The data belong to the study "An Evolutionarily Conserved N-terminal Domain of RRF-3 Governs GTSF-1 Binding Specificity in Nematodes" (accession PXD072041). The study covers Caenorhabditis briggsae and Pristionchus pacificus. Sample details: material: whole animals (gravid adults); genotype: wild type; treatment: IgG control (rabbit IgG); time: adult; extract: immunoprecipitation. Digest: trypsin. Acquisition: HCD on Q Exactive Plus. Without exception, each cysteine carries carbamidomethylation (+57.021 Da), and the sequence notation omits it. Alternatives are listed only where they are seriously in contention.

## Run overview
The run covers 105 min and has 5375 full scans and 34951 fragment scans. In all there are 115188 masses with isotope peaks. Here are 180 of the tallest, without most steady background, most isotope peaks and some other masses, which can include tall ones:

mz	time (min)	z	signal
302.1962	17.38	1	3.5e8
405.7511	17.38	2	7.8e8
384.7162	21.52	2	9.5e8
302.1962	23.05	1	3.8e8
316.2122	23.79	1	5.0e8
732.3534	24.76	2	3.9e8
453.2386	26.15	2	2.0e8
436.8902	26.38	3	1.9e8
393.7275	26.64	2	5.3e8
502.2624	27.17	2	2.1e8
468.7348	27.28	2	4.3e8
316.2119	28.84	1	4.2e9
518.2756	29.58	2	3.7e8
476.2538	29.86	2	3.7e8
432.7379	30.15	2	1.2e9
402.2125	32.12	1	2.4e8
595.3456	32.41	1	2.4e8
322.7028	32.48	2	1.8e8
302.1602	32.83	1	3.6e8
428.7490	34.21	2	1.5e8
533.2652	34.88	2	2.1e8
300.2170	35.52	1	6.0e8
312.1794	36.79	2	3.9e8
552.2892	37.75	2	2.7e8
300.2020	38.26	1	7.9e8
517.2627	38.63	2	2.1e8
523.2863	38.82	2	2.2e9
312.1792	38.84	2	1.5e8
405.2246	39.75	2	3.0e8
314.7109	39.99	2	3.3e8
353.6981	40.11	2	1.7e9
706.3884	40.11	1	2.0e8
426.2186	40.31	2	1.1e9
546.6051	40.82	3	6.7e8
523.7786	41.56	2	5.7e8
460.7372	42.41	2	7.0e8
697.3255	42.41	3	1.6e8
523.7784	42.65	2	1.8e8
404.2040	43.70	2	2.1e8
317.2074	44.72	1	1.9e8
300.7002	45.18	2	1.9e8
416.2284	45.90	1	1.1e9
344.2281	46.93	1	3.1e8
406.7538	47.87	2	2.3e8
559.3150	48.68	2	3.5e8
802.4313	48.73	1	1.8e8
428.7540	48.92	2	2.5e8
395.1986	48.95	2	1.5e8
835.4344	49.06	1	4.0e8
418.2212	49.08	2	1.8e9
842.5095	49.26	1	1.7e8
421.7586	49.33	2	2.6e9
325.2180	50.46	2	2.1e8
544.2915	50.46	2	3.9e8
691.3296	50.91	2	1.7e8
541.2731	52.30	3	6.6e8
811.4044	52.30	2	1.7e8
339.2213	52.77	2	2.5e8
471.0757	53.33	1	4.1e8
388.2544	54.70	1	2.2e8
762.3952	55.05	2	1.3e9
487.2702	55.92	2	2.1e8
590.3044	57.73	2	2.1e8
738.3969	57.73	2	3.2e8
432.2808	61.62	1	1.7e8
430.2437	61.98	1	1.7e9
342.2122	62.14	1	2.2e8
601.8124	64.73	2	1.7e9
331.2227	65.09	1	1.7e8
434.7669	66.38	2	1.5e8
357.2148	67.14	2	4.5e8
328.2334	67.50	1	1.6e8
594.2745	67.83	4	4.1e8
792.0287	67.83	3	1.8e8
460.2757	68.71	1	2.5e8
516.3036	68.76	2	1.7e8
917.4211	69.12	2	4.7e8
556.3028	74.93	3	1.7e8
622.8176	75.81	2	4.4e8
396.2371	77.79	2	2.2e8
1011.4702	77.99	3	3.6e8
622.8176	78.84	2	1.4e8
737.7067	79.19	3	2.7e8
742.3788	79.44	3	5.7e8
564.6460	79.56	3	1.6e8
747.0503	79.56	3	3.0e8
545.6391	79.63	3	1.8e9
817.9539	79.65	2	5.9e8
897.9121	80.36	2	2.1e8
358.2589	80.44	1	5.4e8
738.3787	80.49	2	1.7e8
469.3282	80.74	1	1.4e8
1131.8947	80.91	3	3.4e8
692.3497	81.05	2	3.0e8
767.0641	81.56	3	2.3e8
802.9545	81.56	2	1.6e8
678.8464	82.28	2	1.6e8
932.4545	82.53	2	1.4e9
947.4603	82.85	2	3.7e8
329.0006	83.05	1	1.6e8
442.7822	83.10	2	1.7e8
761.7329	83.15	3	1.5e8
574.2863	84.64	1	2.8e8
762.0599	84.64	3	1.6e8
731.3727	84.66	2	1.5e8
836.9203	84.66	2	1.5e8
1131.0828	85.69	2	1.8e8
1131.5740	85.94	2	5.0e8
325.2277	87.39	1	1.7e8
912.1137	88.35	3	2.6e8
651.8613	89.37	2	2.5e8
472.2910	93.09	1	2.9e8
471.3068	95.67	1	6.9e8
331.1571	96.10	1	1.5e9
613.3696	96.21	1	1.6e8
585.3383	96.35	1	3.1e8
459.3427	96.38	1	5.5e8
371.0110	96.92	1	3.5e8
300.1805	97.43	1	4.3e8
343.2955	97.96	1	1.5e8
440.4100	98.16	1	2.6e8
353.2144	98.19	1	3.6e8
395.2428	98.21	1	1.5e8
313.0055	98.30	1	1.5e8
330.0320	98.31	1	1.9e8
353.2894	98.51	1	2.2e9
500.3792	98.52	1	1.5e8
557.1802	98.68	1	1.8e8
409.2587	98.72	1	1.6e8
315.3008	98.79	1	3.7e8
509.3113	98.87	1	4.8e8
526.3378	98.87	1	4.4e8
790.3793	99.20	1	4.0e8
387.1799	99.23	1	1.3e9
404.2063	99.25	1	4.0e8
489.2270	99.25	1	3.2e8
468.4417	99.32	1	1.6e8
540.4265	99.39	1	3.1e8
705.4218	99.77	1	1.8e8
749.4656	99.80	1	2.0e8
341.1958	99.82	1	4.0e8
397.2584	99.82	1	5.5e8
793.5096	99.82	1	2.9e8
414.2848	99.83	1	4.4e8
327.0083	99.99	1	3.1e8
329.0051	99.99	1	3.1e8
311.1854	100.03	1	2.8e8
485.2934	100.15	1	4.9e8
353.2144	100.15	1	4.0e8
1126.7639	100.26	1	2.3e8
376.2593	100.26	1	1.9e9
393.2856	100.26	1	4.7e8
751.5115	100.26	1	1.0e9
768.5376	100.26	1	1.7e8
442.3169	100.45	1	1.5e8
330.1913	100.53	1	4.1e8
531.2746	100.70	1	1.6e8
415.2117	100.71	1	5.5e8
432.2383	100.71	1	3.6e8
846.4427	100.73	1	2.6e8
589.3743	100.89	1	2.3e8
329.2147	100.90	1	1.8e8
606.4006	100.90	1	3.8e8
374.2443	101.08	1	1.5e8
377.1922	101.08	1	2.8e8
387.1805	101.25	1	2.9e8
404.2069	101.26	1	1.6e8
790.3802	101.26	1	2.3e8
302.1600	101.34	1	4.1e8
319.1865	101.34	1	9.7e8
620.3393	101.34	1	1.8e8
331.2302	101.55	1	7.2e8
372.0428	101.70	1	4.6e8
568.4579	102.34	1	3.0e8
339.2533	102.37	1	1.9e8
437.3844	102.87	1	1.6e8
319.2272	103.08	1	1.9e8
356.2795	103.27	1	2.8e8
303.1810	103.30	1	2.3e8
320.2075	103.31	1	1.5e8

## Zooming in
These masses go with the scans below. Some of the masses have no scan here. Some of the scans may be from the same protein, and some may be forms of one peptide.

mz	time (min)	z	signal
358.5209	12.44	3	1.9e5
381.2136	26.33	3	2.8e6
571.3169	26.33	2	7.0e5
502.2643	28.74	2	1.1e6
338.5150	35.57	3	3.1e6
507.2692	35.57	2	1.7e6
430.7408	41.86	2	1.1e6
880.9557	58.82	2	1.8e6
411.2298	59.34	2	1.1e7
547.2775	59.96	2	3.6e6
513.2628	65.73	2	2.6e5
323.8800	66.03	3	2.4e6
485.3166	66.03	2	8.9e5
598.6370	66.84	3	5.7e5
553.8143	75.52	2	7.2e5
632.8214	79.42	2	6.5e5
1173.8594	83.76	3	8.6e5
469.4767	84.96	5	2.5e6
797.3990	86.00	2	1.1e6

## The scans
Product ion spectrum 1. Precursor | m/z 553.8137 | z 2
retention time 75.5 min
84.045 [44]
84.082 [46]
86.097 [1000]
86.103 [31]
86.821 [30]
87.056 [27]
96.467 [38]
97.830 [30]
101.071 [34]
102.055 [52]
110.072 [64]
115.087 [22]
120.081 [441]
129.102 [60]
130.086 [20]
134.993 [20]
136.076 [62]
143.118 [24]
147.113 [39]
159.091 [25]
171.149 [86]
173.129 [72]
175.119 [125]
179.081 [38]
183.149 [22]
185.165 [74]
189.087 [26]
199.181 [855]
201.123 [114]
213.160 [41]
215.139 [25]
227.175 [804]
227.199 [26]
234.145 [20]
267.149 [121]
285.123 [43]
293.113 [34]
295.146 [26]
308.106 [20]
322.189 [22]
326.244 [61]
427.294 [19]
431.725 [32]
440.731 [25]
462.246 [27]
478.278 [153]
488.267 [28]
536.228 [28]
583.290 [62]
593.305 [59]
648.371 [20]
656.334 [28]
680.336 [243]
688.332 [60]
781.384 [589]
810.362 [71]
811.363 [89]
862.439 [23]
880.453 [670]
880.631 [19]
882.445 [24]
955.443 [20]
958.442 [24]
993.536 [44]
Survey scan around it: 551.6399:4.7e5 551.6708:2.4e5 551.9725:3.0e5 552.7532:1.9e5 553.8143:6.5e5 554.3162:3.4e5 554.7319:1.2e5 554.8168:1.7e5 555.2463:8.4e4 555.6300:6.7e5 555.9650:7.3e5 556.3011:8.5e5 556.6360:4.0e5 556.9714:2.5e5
Peak labels:
immonium L/I 86.10
immonium F 120.08
int(VT-CO) 173.13
y1 175.12
int(LV-CO) 185.17
int(TS) 189.09
a2 199.18
int(VT) 201.12
int(LV) 213.16
b2 227.18
y2 322.19
b3 326.24
b4 427.29
y8-H2O++ 431.73
y8++ 440.73
y4 478.28
y9-H2O++ 488.27
y5 593.31
y6 680.34
y7 781.38
y8-H2O 862.44
y8 880.45
y9 993.54
ID: LLVTSDGVFR
Estimated confidence: near certain
From: Acetyl-coenzyme A synthetase (WBGene00092059, A0A2A6BP46, Pristionchus pacificus)

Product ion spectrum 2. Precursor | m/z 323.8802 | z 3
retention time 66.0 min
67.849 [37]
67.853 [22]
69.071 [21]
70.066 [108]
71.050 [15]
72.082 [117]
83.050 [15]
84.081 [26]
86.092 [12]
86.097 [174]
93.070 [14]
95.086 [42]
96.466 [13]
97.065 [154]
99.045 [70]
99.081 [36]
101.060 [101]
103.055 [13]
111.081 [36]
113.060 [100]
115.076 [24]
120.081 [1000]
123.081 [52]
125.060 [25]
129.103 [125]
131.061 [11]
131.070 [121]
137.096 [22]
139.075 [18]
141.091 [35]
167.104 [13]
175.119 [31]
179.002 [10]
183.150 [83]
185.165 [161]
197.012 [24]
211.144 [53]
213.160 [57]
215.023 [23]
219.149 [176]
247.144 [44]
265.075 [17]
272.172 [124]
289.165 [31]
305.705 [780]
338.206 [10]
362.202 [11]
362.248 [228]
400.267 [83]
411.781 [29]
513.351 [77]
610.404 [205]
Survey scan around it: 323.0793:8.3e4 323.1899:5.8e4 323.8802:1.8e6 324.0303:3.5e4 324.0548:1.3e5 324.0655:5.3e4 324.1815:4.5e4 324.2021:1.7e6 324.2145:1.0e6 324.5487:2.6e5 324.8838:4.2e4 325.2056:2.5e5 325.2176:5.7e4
Peak labels:
immonium P 70.07
immonium V 72.08
immonium K-NH3 84.08
immonium L/I 86.10
immonium F 120.08
y1 175.12
int(LP-CO) 183.15
int(VL-CO) 185.17
int(LP) 211.14
int(VL) 213.16
a2 219.15
b2 247.14
y2 272.17
y5++ 305.71
y6++ 362.25
y3 400.27
y7++ 411.78
y4 513.35
y5 610.40
ID: FVLPIKPR
Estimated confidence: near certain
From: Protein CBR-RIL-1 (ril-1, A8WY02, Caenorhabditis briggsae)

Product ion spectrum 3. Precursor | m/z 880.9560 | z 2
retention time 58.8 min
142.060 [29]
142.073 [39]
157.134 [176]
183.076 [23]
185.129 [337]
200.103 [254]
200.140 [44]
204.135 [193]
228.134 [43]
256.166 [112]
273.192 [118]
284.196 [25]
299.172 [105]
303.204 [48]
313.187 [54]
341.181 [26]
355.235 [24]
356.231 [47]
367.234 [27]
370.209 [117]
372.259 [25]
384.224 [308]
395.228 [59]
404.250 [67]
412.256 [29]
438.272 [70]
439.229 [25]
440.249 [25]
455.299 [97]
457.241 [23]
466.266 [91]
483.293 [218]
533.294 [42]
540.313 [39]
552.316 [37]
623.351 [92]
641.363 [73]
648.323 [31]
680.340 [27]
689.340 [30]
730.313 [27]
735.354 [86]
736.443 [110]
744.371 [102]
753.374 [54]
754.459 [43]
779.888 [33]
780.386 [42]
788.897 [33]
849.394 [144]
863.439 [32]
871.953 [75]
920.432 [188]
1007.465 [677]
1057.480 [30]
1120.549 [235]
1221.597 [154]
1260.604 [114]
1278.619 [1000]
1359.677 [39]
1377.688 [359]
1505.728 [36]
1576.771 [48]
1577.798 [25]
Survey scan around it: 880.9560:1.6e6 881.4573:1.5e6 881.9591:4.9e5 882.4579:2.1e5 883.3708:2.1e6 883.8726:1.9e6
Peak labels: nothing assigned
ID: no reliable match

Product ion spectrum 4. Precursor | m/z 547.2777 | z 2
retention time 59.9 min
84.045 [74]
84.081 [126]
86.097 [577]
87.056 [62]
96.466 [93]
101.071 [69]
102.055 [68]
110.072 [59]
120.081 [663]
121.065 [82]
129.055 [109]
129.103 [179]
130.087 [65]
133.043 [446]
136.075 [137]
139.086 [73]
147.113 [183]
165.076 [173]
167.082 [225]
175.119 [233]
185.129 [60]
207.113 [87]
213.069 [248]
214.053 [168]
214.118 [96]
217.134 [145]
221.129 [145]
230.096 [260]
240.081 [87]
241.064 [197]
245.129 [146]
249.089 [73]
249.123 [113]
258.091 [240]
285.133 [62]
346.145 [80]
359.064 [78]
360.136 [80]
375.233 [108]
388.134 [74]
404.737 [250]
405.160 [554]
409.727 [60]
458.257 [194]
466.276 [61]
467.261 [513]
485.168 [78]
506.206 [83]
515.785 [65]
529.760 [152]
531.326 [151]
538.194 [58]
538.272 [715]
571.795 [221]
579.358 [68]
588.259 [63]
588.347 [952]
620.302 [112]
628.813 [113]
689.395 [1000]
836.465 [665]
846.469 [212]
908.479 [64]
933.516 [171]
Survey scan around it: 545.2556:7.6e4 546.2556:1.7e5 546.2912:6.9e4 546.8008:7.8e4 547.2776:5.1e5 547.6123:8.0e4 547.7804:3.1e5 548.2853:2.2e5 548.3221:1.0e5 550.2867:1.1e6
Peak labels:
immonium K-NH3 84.08
immonium L/I 86.10
immonium F 120.08
immonium C(cam) 133.04
y1 175.12
int(FT-CO) 221.13
a2 230.10
b2-H2O 240.08
int(FT) 249.12
b2 258.09
b3 405.16
y7-H2O++ 409.73
b4 506.21
y4 531.33
precursor-H2O++ 538.27
y5 588.35
y6 689.40
y7 836.47
ID: PCFTGDKLR
Estimated confidence: very likely
Not ruled out: CPFTGDKLR (long shot)
From: Protein CBG07699 (pod-2, A8X496, Caenorhabditis briggsae)

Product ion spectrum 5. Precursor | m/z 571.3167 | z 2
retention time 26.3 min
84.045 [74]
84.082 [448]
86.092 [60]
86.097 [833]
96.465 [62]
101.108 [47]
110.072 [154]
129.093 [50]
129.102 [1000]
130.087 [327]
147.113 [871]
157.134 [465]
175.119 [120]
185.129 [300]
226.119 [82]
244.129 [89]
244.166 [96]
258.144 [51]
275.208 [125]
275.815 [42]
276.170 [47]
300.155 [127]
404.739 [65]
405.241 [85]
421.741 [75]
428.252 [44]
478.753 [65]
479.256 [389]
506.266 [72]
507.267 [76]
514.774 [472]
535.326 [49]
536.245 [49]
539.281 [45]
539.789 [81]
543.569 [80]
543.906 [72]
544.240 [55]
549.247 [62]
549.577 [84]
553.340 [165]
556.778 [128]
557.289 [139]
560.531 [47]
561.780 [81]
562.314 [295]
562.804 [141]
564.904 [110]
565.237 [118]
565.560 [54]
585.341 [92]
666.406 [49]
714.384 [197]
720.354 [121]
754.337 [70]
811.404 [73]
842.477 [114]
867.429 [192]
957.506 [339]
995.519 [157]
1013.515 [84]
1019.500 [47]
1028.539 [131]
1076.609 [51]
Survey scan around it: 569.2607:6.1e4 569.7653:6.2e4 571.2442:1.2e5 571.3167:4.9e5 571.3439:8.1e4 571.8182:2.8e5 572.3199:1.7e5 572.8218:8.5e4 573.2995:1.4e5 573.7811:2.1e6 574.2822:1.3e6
Peak labels:
immonium E-H2O 84.05
immonium K-NH3 84.08
immonium L/I 86.10
immonium K 101.11
y1-H2O 129.10
y1-NH3 130.09
y1 147.11
a2 157.13
b2 185.13
int(DK) 244.13
int(KE) 258.14
y2 275.21
int(FK) 276.17
b3 300.16
y6++ 421.74
b4 428.25
y7++ 479.26
y8-NH3++ 506.27
y8++ 514.77
b5-H2O 539.28
b5 557.29
precursor-H2O++ 562.31
precursor-NH3++ 562.80
y4 585.34
y5 714.38
b6 720.35
y6 842.48
b7 867.43
y7 957.51
b8 995.52
y8 1028.54
ID: LADKEYFKK
Estimated confidence: near certain
From: Protein CBR-RIL-1 (ril-1, A8WY02, Caenorhabditis briggsae)

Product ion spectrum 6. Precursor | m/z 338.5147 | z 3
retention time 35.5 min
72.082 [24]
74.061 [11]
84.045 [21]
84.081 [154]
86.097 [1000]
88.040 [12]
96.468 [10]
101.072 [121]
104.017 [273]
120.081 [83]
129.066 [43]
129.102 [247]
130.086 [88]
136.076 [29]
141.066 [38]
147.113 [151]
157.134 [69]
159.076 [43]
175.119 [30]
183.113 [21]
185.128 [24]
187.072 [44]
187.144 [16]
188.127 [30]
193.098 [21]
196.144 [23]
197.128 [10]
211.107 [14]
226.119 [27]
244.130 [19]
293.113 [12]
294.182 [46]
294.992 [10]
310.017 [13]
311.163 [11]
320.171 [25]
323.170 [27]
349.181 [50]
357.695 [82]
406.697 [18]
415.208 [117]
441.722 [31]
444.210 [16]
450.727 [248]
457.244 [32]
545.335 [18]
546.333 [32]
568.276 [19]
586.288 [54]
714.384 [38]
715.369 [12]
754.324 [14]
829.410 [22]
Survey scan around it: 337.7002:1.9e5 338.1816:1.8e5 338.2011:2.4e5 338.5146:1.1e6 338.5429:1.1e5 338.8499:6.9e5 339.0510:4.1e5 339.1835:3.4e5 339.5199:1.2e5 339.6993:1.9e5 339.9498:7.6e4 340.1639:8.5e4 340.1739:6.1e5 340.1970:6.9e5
Relative to scan 5, the neutral mass is about 128.10 Da lighter. Recurring here: scan 5's b2 and y1. Moved by the same mass, divided by the ion's charge: scan 5's y4 to 457.24 (y3 here), y5 to 586.29 (y4 here), y6 to 714.38 (y5 here), y6++ to 357.70 (y5++ here), y7 to 829.41 (y6 here).
Peak labels:
y1++ 74.06
immonium E-H2O 84.05
immonium K-NH3 84.08
immonium L/I 86.10
immonium D 88.04
immonium F 120.08
y1-H2O 129.10
y1-NH3 130.09
immonium Y 136.08
y1 147.11
a2 157.13
int(AD-CO) 159.08
b2 185.13
int(AD) 187.07
int(DK) 244.13
int(EY) 293.11
y2 294.18
y5-NH3++ 349.18
y5++ 357.70
y6-NH3++ 406.70
y6++ 415.21
y7-H2O++ 441.72
int(ADKE) 444.21
y7++ 450.73
y3 457.24
y4-H2O 568.28
y4 586.29
y5 714.38
y6 829.41
ID: LADKEYFK
Estimated confidence: near certain
From: Protein CBR-RIL-1 (ril-1, A8WY02, Caenorhabditis briggsae)

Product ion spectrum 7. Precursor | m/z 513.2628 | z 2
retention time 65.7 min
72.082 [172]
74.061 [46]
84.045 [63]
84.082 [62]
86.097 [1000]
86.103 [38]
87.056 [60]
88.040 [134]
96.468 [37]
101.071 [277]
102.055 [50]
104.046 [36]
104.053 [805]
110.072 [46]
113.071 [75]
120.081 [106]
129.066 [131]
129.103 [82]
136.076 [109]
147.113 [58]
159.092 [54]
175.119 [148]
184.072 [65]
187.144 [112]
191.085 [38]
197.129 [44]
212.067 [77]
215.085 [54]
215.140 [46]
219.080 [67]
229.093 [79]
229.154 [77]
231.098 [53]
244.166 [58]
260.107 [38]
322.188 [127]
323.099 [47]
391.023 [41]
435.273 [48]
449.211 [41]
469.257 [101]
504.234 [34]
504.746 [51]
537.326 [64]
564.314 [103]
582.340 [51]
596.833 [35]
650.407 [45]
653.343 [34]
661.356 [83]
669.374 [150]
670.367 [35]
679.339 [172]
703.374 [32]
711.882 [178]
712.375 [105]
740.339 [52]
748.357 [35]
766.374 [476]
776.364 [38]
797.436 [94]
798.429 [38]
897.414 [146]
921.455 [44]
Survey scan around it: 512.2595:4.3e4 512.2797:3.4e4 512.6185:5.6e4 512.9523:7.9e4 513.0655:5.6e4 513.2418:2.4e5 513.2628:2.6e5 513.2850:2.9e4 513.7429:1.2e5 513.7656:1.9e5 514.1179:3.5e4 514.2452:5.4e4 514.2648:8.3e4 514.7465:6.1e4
Peak labels:
immonium Q-NH3 84.05
immonium L/I 86.10
a1 87.06
immonium Q 101.07
immonium F 120.08
y1 175.12
b2-NH3 212.07
b2 229.09
y2 322.19
y3 469.26
precursor-NH3++ 504.75
y4 582.34
y5 669.37
y6 797.44
ID: NNQSLFFR
Estimated confidence: near certain
From: Chd-3 (WBGene00283833, A0A2A6D437, Pristionchus pacificus)

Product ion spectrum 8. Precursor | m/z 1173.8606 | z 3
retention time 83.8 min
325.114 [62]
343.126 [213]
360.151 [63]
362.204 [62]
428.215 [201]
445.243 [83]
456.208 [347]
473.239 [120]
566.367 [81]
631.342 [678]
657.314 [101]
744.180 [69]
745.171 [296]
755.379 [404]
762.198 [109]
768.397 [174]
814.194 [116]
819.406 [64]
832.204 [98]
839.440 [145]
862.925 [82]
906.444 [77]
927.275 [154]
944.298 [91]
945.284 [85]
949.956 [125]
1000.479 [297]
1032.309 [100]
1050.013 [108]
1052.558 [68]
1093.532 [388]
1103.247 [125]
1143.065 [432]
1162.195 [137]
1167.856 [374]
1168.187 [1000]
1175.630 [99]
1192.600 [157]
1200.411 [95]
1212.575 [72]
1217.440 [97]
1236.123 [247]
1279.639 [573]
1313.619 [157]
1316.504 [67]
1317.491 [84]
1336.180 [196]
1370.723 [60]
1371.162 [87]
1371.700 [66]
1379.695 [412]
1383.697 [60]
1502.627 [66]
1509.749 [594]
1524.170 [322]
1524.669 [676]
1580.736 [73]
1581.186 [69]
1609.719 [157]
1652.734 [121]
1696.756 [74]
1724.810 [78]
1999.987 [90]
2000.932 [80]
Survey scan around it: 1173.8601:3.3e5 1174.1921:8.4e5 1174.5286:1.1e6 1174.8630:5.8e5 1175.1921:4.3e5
Peak labels: nothing assigned
ID: no confident match

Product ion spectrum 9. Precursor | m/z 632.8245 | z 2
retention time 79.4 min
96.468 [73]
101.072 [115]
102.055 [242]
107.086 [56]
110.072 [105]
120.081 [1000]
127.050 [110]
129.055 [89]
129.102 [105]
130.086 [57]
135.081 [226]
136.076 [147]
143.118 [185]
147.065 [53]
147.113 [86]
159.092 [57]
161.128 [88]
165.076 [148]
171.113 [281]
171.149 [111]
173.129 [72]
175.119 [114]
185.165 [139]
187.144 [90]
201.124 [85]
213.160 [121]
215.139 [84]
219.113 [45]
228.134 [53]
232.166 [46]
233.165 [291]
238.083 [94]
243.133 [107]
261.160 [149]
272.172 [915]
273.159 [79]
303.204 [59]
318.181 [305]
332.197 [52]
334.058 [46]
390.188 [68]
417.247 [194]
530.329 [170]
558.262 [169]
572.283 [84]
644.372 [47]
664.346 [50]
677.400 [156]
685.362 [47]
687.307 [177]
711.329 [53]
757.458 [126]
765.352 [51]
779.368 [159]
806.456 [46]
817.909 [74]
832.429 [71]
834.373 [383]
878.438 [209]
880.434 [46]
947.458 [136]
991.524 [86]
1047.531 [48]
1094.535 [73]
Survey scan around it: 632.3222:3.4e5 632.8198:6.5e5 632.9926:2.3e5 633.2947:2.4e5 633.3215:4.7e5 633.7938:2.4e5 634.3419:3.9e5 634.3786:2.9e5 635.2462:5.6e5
Peak labels:
immonium E 102.06
immonium F 120.08
a2 143.12
b2 171.11
y1 175.12
int(AF) 219.11
int(FL-CO) 233.17
int(FL) 261.16
y2 272.17
b3 318.18
int(AFL) 332.20
y5 558.26
y6 687.31
y7 834.37
b8 878.44
y8 947.46
y9 1094.54
ID: VAFLFEGNDPR
Estimated confidence: very likely
From: Acetyl-coenzyme A synthetase (WBGene00092059, A0A2A6BP46, Pristionchus pacificus)

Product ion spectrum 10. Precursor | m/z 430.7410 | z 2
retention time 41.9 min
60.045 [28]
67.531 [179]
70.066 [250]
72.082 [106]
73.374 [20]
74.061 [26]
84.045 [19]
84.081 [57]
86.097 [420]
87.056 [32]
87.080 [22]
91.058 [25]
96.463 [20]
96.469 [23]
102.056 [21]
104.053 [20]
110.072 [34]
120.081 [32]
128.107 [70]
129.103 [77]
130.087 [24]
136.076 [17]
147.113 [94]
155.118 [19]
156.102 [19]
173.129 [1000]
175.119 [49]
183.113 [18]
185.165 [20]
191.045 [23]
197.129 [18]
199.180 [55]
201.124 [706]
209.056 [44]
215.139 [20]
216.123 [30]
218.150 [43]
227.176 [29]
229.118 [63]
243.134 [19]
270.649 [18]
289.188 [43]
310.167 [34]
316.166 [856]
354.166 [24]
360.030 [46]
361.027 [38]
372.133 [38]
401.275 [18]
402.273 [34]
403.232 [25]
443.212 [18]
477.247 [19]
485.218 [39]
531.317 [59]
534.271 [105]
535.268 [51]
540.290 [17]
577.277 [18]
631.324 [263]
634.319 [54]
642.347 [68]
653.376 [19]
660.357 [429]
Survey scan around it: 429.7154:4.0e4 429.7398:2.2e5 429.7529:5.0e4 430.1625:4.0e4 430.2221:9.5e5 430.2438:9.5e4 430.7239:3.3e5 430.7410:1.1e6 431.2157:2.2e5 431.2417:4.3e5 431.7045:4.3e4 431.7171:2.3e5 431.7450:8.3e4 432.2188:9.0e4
Peak labels:
a1 60.05
immonium E-H2O 84.05
immonium K-NH3 84.08
immonium L/I 86.10
immonium E 102.06
y1-H2O 129.10
y1-NH3 130.09
y1 147.11
a2 173.13
b2-H2O 183.11
b2 201.12
int(IE-CO) 215.14
y2 218.15
int(IE) 243.13
y3 289.19
y4 402.27
int(EELA) 443.21
y5 531.32
y6-H2O 642.35
y6 660.36
ID: SIEELAAK
Estimated confidence: near certain
From: Ste24 endopeptidase (WBGene00094202, A0A2A6CET6, Pristionchus pacificus)

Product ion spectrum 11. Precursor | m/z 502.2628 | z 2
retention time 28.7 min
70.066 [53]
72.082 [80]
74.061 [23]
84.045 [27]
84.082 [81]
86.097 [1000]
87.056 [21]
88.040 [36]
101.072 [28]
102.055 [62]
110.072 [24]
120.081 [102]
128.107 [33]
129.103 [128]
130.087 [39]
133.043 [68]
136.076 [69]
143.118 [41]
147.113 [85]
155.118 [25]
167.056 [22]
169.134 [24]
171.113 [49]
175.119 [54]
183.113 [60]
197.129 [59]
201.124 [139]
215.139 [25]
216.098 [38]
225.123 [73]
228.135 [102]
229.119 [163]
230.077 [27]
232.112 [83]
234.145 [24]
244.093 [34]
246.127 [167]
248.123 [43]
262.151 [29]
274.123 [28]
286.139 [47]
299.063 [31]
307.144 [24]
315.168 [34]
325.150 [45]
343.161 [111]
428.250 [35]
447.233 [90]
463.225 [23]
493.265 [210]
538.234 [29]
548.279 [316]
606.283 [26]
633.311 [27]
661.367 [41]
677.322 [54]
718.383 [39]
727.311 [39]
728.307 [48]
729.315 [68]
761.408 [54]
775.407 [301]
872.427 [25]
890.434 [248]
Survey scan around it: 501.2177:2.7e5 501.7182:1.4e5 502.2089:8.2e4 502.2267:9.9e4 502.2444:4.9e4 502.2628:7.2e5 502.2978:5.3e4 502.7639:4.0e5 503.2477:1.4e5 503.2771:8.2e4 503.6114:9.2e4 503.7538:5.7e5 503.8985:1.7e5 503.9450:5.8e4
Peak labels:
immonium T 74.06
immonium Q-NH3 84.05
immonium L/I 86.10
immonium D 88.04
immonium Q 101.07
int(GI-CO) 143.12
int(GI) 171.11
y1 175.12
int(IT-H2O) 197.13
a2 201.12
int(IT) 215.14
int(QS) 216.10
int(GGI) 228.14
b2 229.12
int(DGG) 230.08
y2 262.15
b3 286.14
a4 315.17
b4-H2O 325.15
b4 343.16
y4 447.23
y5 548.28
y6 661.37
y7 718.38
y8 775.41
y9-H2O 872.43
y9 890.43
ID: IDGGITGQSR
Estimated confidence: near certain
From: Chd-3 (WBGene00283833, A0A2A6D437, Pristionchus pacificus)

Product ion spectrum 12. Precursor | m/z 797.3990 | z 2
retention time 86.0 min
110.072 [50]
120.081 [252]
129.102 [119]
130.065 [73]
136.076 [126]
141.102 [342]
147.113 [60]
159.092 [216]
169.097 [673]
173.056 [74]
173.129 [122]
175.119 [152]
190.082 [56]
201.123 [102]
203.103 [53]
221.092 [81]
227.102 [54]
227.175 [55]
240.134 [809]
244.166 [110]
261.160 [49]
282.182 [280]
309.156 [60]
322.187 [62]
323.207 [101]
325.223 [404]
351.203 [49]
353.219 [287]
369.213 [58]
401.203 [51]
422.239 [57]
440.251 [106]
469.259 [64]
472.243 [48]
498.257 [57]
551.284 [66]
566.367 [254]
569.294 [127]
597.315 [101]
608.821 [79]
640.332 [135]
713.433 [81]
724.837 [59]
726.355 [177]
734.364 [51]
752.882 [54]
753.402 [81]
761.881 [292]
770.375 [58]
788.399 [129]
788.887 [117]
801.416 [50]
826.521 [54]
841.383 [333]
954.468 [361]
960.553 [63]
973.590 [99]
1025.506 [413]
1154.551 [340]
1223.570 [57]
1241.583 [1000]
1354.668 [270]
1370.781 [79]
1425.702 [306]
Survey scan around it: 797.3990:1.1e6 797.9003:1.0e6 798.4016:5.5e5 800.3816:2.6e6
Peak labels:
immonium F 120.08
a2 141.10
b2 169.10
int(LS-CO) 173.13
y1 175.12
int(LS) 201.12
b3 240.13
int(PAL) 282.18
y2 322.19
a4 325.22
b4 353.22
int(PALS) 369.21
int(ALSE) 401.20
b5-H2O 422.24
b5 440.25
y3 469.26
int(PALSE) 498.26
b6-H2O 551.28
b6 569.29
y4 597.32
b7 640.33
y5 726.36
y13-H2O++ 752.88
y13++ 761.88
precursor-H2O++ 788.40
precursor-NH3++ 788.89
y6 841.38
y7 954.47
y8 1025.51
y9 1154.55
y10-H2O 1223.57
y10 1241.58
y11 1354.67
y12 1425.70
ID: APALSEALDEQFFR
Estimated confidence: near certain
From: Clp-7 (WBGene00101281, A0A2A6BXN3, Pristionchus pacificus)

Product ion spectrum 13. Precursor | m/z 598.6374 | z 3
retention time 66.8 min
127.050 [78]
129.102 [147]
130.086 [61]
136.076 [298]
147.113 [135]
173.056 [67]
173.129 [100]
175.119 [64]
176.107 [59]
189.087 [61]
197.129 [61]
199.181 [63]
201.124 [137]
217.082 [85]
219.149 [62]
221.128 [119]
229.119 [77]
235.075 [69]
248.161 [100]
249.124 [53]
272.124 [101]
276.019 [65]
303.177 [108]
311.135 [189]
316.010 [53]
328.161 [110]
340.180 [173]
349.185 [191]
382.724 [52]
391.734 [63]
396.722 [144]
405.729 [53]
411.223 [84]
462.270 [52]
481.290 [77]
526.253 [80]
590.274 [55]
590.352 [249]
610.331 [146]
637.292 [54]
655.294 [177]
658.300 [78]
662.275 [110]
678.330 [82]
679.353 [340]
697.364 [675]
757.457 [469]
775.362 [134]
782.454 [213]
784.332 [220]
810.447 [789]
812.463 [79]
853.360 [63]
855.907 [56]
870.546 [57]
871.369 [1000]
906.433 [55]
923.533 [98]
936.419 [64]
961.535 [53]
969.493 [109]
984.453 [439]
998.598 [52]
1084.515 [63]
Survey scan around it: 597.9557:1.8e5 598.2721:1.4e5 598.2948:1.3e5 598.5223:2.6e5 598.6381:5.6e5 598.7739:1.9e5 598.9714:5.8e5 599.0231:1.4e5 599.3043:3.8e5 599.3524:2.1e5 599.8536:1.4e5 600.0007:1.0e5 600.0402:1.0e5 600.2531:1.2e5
Peak labels:
y1-H2O 129.10
y1-NH3 130.09
immonium Y 136.08
y1 147.11
int(SI-CO) 173.13
int(ES-CO) 189.09
int(SI) 201.12
int(ES) 217.08
int(VE) 229.12
y2 248.16
b7-H2O++ 340.18
b7++ 349.19
b8-H2O++ 396.72
b8++ 405.73
y3 411.22
b9++ 462.27
b5 481.29
y4 526.25
b6 610.33
y5 655.29
b7-H2O 679.35
b7 697.36
a8 782.45
y6 784.33
b8 810.45
y7-H2O 853.36
y7 871.37
b9 923.53
y8 984.45
ID: RPAGVESIISEEDYTK
Estimated confidence: near certain
From: Ste24 endopeptidase (WBGene00094202, A0A2A6CET6, Pristionchus pacificus)

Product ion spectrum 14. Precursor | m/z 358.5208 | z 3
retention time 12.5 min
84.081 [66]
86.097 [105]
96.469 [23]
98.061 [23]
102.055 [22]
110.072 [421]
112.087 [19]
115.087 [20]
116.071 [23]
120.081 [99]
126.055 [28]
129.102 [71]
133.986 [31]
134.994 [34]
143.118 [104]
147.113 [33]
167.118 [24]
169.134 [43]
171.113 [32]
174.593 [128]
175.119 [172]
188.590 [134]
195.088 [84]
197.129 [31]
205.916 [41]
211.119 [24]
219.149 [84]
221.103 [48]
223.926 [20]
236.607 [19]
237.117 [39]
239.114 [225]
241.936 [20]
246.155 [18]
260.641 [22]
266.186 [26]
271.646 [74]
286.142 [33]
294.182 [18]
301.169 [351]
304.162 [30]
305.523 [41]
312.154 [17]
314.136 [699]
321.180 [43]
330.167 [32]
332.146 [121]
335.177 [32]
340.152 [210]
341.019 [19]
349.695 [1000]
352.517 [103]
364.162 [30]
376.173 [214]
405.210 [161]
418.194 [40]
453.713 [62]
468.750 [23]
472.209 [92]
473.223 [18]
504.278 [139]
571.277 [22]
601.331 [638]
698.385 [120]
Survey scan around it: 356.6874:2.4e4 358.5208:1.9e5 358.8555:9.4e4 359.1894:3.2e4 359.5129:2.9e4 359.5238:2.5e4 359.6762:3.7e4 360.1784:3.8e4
Peak labels:
immonium E 102.06
immonium H 110.07
immonium R-NH3 112.09
int(PV-CO) 169.13
y1 175.12
b3++ 188.59
int(PV) 197.13
a2 211.12
b2-H2O 221.10
b4++ 237.12
b2 239.11
int(PPV) 294.18
y5++ 301.17
y2 304.16
int(VTE-H2O) 312.15
int(VTE) 330.17
b6++ 335.18
y6++ 349.70
precursor-H2O+++ 352.52
b3 376.17
y3 405.21
y8++ 468.75
b4 473.22
y4 504.28
y5 601.33
y6 698.39
ID: HTHPPVTER
Estimated confidence: near certain
From: Ste24 endopeptidase (WBGene00094202, A0A2A6CET6, Pristionchus pacificus)

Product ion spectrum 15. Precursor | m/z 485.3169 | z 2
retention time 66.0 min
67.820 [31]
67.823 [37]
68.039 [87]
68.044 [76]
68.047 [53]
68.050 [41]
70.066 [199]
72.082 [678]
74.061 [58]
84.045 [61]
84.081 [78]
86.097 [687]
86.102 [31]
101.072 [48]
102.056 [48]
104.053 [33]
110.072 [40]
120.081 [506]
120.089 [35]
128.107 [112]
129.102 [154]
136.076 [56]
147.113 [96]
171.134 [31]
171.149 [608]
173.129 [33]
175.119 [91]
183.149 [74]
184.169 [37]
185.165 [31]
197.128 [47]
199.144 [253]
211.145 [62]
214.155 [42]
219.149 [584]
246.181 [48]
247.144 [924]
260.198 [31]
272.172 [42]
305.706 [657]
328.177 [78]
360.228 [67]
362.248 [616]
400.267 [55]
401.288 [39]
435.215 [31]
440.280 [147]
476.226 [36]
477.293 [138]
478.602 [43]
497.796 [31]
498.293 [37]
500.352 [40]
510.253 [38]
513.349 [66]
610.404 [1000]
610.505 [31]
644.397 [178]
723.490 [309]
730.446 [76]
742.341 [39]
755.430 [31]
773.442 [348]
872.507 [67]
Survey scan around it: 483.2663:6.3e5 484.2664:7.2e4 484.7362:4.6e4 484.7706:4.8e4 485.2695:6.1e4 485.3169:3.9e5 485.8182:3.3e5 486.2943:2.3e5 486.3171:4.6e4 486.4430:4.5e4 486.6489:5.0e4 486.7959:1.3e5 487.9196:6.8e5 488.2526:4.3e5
Same neutral mass as scan 2, in a different charge state and at about the same time. The peaks in common include scan 2's b2, y1, y2, y3, y4, y5, y5++ and y6++.
Peak labels:
immonium P 70.07
immonium V 72.08
immonium K-NH3 84.08
immonium L/I 86.10
immonium F 120.08
y1 175.12
int(LP-CO) 183.15
int(LP) 211.15
a2 219.15
b2 247.14
y2 272.17
y5++ 305.71
b3 360.23
y6++ 362.25
y3 400.27
y4 513.35
y5 610.40
y6 723.49
ID: FVLPIKPR
Estimated confidence: near certain
From: Protein CBR-RIL-1 (ril-1, A8WY02, Caenorhabditis briggsae)
Probably co-isolated: VVEGLDIVK/2 at m/z 486.29, with y1 147.11, b2 199.14, y2 246.18, b5 498.29, y6 644.40, y7 773.44, y8 872.51

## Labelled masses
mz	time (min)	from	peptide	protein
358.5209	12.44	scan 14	HTHPPVTER	Ste24 endopeptidase (A0A2A6CET6)
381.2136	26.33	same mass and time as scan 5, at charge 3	LADKEYFKK	ril-1
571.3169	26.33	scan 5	LADKEYFKK	ril-1
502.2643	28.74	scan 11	IDGGITGQSR	Chd-3 (A0A2A6D437)
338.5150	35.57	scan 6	LADKEYFK	ril-1
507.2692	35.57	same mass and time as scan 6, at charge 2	LADKEYFK	ril-1
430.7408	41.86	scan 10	SIEELAAK	Ste24 endopeptidase (A0A2A6CET6)
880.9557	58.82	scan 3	not assigned	-
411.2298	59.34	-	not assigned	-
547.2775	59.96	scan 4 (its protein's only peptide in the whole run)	PCFTGDKLR	pod-2 (rests on one peptide)
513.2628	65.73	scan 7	NNQSLFFR	Chd-3 (A0A2A6D437)
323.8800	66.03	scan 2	FVLPIKPR	ril-1
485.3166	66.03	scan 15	FVLPIKPR	ril-1
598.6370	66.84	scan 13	RPAGVESIISEEDYTK	Ste24 endopeptidase (A0A2A6CET6)
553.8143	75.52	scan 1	LLVTSDGVFR	Acetyl-coenzyme A synthetase (A0A2A6BP46)
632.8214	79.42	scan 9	VAFLFEGNDPR	Acetyl-coenzyme A synthetase (A0A2A6BP46)
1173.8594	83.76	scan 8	not assigned	-
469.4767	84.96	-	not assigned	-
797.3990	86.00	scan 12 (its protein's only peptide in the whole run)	APALSEALDEQFFR	Clp-7 (A0A2A6BXN3) (rests on one peptide)

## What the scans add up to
- Scans 1 and 9: 2 peptides of Acetyl-coenzyme A synthetase (WBGene00092059, A0A2A6BP46, Pristionchus pacificus). These scans cover residues 111-121 and 200-209 of its 685 residues.
- Scans 2, 5, 6 and 15: 3 peptides of Protein CBR-RIL-1 (ril-1, A8WY02, Caenorhabditis briggsae). These scans cover residues 82-89 and 116-124 of its 139 residues.
- Scans 7 and 11: 2 peptides of Chd-3 (WBGene00283833, A0A2A6D437, Pristionchus pacificus). These scans cover residues 765-772 and 981-990 of its 1830 residues.
- Scans 10, 13 and 14: 3 peptides of Ste24 endopeptidase (WBGene00094202, A0A2A6CET6, Pristionchus pacificus). These scans cover residues 492-507, 667-674 and 881-889 of its 897 residues.